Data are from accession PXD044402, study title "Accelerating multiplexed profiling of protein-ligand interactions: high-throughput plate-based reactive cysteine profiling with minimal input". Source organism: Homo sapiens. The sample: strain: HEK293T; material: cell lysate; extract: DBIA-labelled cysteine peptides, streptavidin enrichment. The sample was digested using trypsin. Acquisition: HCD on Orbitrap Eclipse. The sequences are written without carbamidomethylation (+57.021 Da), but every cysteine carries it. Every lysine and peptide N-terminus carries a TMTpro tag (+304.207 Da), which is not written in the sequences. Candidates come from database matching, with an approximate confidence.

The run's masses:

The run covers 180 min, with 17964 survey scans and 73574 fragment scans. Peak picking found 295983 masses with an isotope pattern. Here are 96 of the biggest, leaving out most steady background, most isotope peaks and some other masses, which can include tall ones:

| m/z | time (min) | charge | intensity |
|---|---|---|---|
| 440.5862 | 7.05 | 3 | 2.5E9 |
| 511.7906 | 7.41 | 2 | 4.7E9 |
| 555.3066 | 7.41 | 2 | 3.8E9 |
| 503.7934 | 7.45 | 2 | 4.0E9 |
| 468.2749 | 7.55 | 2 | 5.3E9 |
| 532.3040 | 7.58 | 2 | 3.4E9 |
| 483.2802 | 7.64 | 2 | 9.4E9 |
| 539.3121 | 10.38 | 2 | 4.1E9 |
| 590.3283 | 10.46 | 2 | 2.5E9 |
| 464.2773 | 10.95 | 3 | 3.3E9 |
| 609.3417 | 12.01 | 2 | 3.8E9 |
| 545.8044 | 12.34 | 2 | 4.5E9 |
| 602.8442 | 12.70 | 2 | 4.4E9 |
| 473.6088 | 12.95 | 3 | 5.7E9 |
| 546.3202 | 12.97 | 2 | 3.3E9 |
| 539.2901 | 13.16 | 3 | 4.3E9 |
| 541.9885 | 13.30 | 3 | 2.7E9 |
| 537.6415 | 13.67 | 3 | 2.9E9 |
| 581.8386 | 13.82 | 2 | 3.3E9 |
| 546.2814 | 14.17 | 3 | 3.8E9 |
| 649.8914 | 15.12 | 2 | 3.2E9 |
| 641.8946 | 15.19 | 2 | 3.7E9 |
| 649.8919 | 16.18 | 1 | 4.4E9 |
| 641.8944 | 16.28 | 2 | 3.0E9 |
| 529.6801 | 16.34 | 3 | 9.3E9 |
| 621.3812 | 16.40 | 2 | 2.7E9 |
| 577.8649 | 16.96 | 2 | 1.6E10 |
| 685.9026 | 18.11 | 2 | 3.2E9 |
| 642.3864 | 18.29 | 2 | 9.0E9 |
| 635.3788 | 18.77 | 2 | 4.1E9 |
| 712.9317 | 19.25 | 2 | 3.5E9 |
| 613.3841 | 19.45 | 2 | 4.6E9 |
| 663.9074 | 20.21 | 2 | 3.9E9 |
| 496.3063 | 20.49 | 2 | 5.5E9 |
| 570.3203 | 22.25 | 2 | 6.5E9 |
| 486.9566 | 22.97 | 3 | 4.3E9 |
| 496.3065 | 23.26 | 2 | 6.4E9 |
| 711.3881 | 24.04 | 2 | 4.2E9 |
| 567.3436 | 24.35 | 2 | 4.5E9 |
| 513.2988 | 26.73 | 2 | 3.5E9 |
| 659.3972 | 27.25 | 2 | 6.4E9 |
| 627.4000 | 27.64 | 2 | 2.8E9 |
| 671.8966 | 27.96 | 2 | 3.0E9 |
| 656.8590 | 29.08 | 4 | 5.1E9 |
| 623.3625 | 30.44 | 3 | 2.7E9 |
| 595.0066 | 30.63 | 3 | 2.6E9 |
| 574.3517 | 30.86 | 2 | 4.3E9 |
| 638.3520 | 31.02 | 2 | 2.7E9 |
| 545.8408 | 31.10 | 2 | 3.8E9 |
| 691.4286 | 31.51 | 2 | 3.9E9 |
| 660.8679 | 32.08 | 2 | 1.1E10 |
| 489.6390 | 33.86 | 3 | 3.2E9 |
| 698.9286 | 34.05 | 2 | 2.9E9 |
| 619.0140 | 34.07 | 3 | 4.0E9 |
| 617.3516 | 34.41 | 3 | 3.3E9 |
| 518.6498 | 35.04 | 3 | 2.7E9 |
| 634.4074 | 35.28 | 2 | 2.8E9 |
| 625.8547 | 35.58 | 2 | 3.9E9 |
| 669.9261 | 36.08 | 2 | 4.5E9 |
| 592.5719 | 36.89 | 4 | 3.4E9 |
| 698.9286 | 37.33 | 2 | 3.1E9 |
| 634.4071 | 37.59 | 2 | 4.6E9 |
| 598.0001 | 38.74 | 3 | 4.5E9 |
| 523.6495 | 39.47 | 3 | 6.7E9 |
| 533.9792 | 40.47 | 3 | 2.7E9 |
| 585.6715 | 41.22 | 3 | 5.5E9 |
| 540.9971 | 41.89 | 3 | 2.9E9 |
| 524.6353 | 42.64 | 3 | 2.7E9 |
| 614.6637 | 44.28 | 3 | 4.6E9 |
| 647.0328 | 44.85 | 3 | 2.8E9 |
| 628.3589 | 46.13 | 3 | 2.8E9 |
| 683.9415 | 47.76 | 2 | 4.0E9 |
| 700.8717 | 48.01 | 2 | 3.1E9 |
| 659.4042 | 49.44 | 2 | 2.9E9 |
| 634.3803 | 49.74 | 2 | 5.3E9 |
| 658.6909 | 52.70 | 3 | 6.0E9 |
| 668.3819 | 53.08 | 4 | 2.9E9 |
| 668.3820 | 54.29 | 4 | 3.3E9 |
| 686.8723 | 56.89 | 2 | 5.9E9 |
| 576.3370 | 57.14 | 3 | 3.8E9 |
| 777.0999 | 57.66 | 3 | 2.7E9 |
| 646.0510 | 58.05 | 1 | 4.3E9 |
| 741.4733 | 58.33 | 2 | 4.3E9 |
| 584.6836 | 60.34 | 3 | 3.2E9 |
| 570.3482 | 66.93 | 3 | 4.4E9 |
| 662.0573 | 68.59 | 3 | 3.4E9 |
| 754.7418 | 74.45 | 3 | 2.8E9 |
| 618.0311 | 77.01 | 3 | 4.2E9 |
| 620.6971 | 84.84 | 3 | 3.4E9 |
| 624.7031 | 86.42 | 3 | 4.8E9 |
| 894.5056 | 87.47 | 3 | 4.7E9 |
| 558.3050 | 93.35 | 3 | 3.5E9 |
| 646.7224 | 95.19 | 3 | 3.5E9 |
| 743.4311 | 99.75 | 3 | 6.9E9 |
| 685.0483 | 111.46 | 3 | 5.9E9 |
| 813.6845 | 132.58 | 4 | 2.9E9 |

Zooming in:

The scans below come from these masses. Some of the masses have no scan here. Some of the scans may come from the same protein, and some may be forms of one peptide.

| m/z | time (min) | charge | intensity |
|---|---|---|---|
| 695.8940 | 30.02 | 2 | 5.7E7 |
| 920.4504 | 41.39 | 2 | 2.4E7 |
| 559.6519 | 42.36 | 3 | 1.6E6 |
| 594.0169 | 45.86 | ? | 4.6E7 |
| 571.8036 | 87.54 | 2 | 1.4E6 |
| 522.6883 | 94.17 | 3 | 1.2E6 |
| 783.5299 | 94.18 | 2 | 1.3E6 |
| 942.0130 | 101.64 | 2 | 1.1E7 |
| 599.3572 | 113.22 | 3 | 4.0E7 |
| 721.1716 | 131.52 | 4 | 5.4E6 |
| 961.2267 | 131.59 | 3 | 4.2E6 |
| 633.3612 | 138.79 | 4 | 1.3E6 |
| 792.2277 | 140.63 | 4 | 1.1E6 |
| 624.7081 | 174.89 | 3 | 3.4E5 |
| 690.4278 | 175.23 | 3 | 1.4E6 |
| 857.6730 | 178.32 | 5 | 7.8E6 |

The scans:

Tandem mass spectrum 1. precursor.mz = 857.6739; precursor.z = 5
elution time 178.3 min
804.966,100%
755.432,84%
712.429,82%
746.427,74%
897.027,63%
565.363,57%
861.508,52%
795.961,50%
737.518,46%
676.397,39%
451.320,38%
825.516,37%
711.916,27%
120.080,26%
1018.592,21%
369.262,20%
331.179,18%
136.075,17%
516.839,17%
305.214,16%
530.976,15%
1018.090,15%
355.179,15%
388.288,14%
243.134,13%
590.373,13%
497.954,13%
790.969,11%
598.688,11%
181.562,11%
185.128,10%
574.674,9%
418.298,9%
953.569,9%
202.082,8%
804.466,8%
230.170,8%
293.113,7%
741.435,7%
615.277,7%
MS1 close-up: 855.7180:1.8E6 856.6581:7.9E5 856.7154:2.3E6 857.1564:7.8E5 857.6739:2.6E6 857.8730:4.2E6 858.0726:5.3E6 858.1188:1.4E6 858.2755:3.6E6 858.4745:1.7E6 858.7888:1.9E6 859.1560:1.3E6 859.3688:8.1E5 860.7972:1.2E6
Rank 1: KPPTFGDASVIALELLNSGYEFDEGSIIFNK - 0.99
Source protein: ATP synthase F(1) complex subunit gamma, mitochondrial (ATP5F1C, P36542)
Marked peaks:
immonium F	120.080
immonium Y	136.075
int. IA	185.128
int. NS	202.082
int. LE	243.134
int. YE	293.113
tag ion	305.214
b1^2	369.262
y1	451.320
b4^2	516.839
y2	565.363
b5^2	590.373
int. PPTFGD	615.277
b7^2	676.397
b8^2	711.916
y3	712.429
b1	737.518
b9-H2O^2	746.427
b9^2	755.432
b10-H2O^2	795.961
b10^2	804.966
y4	825.516
b11^2	861.508
b12^2	897.027
b13^2	953.569
b14^2	1018.090
b14^2 iso1	1018.592

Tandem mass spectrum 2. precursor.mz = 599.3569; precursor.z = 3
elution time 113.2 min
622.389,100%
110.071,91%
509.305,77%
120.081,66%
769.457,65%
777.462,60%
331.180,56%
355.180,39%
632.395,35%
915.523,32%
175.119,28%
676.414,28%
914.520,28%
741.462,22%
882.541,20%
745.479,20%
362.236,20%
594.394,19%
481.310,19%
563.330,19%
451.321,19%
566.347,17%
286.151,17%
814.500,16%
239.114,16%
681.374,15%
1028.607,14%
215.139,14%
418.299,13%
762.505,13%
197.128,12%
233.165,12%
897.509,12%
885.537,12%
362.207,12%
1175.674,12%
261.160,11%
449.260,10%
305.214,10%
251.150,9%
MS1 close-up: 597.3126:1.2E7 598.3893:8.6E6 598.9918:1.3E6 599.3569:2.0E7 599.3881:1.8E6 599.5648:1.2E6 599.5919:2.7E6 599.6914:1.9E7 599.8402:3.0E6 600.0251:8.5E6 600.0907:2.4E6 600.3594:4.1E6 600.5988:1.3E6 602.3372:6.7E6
Rank 1: GFLFLHTLFIQR - 0.99
Source protein: Mitochondrial Rho GTPase 1 (RHOT1, Q8IXI2)
Marked peaks:
immonium H	110.071
immonium F	120.081
y1	175.119
int. TL-H2O	197.128
int. TL	215.139
int. FL-CO	233.165
int. HT	239.114
int. LH	251.150
int. FL	261.160
y2-NH3	286.151
tag ion	305.214
int. TLF	362.207
b1	362.236
a2	481.310
b2	509.305
y4	563.330
a3	594.394
b3	622.389
y5	676.414
a4	741.462
b4	769.457
y6	777.462
b5	882.541
y7	914.520
y7 iso1	915.523

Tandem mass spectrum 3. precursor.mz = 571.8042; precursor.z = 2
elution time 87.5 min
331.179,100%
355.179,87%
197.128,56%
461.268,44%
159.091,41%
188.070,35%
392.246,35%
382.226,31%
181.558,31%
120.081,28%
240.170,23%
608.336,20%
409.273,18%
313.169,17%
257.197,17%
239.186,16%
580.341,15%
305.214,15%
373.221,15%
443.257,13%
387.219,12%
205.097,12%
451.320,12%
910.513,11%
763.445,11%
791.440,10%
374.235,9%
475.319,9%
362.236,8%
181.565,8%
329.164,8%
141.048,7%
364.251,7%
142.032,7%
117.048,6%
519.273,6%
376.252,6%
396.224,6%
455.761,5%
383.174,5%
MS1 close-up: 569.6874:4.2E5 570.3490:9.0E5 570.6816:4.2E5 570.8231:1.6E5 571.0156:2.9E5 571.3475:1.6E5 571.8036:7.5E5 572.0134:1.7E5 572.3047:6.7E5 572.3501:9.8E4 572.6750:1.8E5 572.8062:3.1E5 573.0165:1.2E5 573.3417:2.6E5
Rank 1: not identified

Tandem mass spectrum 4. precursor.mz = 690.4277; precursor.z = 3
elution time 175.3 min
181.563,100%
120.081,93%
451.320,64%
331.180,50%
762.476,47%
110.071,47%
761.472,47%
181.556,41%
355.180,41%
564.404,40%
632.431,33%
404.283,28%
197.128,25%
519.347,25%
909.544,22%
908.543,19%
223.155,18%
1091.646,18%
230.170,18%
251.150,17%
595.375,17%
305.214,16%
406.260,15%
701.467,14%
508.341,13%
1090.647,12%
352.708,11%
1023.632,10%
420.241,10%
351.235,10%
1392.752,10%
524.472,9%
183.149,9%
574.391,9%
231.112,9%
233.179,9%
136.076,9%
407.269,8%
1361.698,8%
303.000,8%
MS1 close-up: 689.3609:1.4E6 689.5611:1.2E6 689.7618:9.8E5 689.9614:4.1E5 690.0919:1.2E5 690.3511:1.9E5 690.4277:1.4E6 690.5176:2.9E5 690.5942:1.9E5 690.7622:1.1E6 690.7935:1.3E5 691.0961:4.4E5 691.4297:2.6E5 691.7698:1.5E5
Rank 1: TIIEFLSFLHLK - 0.99
Source protein: Galanin peptides (GAL, P22466)
Marked peaks:
immonium H	110.071
immonium F	120.081
int. LH-CO	223.155
int. LH	251.150
tag ion	305.214
y3^2	351.235
b1	406.260
y1	451.320
b2	519.347
y2	564.404
b3	632.431
y3	701.467
b4	761.472
b5	908.543
b5 iso1	909.544
b7-H2O	1090.647

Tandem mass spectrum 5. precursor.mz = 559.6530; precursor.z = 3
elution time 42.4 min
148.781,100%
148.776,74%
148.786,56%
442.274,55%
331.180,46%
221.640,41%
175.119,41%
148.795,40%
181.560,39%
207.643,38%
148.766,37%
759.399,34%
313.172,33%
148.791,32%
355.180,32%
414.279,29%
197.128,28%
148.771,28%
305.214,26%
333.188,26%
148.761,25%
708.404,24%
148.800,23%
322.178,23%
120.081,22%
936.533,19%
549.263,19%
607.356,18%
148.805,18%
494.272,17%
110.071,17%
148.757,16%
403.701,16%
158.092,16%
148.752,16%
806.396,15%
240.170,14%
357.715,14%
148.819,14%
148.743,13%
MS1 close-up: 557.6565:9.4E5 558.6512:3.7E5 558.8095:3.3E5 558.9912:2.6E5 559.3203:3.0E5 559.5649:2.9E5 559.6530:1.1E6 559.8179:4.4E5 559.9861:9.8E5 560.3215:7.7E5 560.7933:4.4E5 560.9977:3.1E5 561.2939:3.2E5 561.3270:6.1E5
Rank 1: HSNVNLTIFTAR - 0.99
Source protein: DNA dC->dU-editing enzyme APOBEC-3D (APOBEC3D, Q96AK3) (or a close relative)
Marked peaks:
immonium H	110.071
immonium F	120.081
y1-NH3	158.092
y1	175.119
b1^2	221.640
tag ion	305.214
b3-H2O^2	313.172
b3^2	322.178
a1	414.279
b1	442.274
y4	494.272
y5	607.356
y6	708.404

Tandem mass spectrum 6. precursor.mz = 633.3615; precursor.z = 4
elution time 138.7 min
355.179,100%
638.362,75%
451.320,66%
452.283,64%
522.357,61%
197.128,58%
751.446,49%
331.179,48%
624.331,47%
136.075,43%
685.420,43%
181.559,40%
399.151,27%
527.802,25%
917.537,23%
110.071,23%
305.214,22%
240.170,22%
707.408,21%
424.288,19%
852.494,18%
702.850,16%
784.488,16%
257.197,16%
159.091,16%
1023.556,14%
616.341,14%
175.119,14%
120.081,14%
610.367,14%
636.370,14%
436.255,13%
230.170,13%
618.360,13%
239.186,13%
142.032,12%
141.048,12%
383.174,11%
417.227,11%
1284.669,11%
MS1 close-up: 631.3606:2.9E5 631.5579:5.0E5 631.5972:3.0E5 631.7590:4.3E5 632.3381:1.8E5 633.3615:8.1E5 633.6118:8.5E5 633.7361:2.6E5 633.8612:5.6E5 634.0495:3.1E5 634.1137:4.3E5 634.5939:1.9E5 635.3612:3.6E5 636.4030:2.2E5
Rank 1: FWITNGPDADVLIVYAK - 0.99
Source protein: Isovaleryl-CoA dehydrogenase, mitochondrial (IVD, P26440)
Marked peaks:
immonium F	120.081
immonium Y	136.075
immonium W	159.091
tag ion	305.214
int. PDAD	399.151
a1	424.288
y1	451.320
b1	452.283
y2	522.357
a2	610.367
b2	638.362
y3	685.420
b3	751.446
y4	784.488
b4	852.494
b6	1023.556

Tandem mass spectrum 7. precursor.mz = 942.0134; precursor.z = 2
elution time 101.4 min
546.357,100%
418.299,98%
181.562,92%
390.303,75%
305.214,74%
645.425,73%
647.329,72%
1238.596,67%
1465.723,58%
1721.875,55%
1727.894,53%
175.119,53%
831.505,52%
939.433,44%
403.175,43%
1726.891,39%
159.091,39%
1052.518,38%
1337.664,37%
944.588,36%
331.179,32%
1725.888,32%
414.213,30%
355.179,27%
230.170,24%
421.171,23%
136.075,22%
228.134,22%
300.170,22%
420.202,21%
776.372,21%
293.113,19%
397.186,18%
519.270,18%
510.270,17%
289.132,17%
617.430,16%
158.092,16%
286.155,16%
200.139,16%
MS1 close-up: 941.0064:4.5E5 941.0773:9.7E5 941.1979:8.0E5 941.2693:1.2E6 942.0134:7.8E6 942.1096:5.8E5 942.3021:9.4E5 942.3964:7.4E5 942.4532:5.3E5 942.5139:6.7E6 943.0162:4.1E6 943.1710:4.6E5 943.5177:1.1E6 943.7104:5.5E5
Rank 1: IQVWLYEQVNMR - 0.99
Source protein: Small nuclear ribonucleoprotein E (SNRPE, P62304)
Marked peaks:
immonium Y	136.075
y1-NH3	158.092
immonium W	159.091
y1	175.119
int. QV-CO	200.139
int. QV	228.134
int. VW	286.155
y2-NH3	289.132
int. YE	293.113
int. WL	300.170
tag ion	305.214
a1	390.303
y3-NH3	403.175
int. QVW	414.213
b1	418.299
y3	420.202
int. YEQ	421.171
y4	519.270
b2	546.357
a3	617.430
b3	645.425
y5	647.329
y6	776.372
b4	831.505
y7	939.433
b5	944.588
y8	1052.518
y9	1238.596
y10	1337.664
y11	1465.723

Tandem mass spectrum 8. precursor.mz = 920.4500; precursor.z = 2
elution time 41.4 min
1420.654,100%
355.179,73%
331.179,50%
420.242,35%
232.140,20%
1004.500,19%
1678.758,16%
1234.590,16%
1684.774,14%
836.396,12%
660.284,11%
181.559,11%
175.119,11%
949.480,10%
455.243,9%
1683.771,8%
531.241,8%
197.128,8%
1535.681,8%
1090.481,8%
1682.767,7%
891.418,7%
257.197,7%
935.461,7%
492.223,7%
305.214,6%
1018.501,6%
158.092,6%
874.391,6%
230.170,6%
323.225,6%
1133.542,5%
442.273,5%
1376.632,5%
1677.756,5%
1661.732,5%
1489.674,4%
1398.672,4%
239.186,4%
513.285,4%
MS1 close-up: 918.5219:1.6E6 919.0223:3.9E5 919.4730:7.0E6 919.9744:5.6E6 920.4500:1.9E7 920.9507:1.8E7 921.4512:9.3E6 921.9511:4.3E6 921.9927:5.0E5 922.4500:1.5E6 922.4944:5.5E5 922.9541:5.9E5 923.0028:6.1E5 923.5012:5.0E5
Rank 1: DGETSLVTGEADEGR - 0.90
Source protein: DDB1- and CUL4-associated factor 5 (DCAF5, Q96JK2)
Marked peaks:
y1-NH3	158.092
y1	175.119
y2	232.140
tag ion	305.214
b1	420.242
y11	1133.542
y12	1234.590
y14	1420.654

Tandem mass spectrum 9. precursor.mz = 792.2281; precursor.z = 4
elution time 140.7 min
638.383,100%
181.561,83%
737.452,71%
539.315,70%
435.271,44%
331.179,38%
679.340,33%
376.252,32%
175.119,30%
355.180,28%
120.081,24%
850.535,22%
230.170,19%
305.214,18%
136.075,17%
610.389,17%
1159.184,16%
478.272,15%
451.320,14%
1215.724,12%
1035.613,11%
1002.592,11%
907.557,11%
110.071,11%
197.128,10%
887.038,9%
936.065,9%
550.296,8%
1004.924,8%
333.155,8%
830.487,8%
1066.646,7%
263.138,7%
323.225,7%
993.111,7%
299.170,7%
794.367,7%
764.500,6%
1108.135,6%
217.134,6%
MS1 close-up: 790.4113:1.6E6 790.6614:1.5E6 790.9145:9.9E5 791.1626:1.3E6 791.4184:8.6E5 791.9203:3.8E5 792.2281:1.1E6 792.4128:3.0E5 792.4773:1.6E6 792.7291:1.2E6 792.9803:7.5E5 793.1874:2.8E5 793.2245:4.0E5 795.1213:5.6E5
Rank 1: AYVVLGQFLVLKKDEDLFR - 0.99
Source protein: Barrier-to-autointegration factor (BANF1, O75531)
Marked peaks:
immonium F	120.081
immonium Y	136.075
y1	175.119
int. YV	263.138
int. LGQ	299.170
tag ion	305.214
int. GQF	333.155
b1	376.252
y3	435.271
b2	539.315
y4	550.296
a3	610.389
b3	638.383
y5	679.340
b4	737.452
y6	794.367
b5	850.535
b6	907.557
y10^2	936.065
b7	1035.613

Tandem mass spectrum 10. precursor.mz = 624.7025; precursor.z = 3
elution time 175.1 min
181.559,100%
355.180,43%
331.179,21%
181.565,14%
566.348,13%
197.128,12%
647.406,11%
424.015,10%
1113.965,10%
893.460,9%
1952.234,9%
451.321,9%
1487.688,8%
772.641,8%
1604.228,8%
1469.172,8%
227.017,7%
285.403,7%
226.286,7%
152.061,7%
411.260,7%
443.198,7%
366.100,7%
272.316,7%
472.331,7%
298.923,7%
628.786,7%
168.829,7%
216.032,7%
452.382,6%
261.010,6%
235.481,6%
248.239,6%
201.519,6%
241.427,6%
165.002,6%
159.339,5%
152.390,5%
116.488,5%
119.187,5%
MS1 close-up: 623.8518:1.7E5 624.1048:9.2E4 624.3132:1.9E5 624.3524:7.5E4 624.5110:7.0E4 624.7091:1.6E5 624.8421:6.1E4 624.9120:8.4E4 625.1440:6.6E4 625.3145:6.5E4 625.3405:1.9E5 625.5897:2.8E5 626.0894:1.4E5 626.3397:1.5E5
Rank 1: no confident match

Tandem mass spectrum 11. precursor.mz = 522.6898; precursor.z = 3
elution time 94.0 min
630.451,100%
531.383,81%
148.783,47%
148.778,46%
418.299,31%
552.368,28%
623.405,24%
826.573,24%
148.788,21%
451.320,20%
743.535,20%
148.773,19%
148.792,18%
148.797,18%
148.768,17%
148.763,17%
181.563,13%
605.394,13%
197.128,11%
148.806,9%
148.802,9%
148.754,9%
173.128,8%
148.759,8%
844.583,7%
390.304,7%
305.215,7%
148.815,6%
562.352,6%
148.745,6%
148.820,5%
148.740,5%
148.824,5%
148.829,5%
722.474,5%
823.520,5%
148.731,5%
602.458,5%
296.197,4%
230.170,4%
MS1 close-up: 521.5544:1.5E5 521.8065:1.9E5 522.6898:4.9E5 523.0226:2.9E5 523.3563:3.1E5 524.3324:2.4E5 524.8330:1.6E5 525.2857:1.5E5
Rank 1: LLVITVATK - 0.85 or LLVLTVATK - 0.10
The I/L forms fit the peaks equally well.
Source protein: Procollagen-lysine,2-oxoglutarate 5-dioxygenase 2 (PLOD2, O00469) (or a close relative)
Marked peaks under the best match:
tag ion	305.215
a1	390.304
b1	418.299
y1	451.320
b2	531.383
y2	552.368
a3	602.458
y3-H2O	605.394
y3	623.405
b3	630.451
y4	722.474
b4	743.535
y5	823.520
b5-H2O	826.573
b5	844.583

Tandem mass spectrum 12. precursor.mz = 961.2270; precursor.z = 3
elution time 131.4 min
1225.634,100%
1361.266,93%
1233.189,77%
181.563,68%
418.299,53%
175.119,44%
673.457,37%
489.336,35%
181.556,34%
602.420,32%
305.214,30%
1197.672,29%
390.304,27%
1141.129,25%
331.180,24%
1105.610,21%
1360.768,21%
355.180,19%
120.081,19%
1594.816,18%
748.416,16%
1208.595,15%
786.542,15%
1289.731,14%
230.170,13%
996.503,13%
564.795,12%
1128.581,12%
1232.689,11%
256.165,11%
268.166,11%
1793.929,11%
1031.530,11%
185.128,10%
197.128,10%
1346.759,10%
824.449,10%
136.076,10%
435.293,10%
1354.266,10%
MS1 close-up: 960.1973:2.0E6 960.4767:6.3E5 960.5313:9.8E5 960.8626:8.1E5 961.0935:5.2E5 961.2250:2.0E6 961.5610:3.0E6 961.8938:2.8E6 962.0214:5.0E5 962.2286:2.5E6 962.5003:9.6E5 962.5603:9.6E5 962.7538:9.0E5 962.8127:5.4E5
Rank 1: IALALTAISLGTARPPPSMSAAGLAAR - 0.90
Source protein: Serine/arginine repetitive matrix protein 2 (SRRM2, Q9UQ35)
Marked peaks:
y1	175.119
int. AL	185.128
int. ALA	256.165
tag ion	305.214
a1	390.304
b1	418.299
b2	489.336
y12^2	564.795
b3	602.420
b4	673.457
b5	786.542
y11	1031.530
y12	1128.581
y13	1225.634
y26^2	1232.689
y19-NH3	1793.929

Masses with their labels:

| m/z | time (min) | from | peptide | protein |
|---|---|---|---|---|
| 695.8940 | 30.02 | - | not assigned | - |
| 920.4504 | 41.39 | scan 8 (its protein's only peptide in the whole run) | DGETSLVTGEADEGR | DCAF5 (rests on one peptide) |
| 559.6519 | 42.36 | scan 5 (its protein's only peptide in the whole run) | HSNVNLTIFTAR | APOBEC3D (or a close relative) (rests on one peptide) |
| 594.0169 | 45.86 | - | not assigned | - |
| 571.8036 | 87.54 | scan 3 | not assigned | - |
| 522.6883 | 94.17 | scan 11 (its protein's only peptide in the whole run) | LLVITVATK | PLOD2 (or a close relative) (rests on one peptide) |
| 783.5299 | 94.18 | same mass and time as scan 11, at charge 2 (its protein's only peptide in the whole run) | LLVITVATK | PLOD2 (or a close relative) (rests on one peptide) |
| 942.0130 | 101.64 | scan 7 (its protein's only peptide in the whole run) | IQVWLYEQVNMR | SNRPE (rests on one peptide) |
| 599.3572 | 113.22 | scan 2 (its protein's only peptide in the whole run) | GFLFLHTLFIQR | RHOT1 (rests on one peptide) |
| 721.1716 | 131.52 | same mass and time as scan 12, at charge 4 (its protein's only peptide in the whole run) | IALALTAISLGTARPPPSMSAAGLAAR | SRRM2 (rests on one peptide) |
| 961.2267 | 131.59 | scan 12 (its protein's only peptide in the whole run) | IALALTAISLGTARPPPSMSAAGLAAR | SRRM2 (rests on one peptide) |
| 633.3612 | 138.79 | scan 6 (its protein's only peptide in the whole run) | FWITNGPDADVLIVYAK | IVD (rests on one peptide) |
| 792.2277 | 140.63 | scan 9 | AYVVLGQFLVLKKDEDLFR | BANF1 |
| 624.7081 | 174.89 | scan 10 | not assigned | - |
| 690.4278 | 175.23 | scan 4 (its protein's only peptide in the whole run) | TIIEFLSFLHLK | GAL (rests on one peptide) |
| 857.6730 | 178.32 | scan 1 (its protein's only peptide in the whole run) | KPPTFGDASVIALELLNSGYEFDEGSIIFNK | ATP5F1C (rests on one peptide) |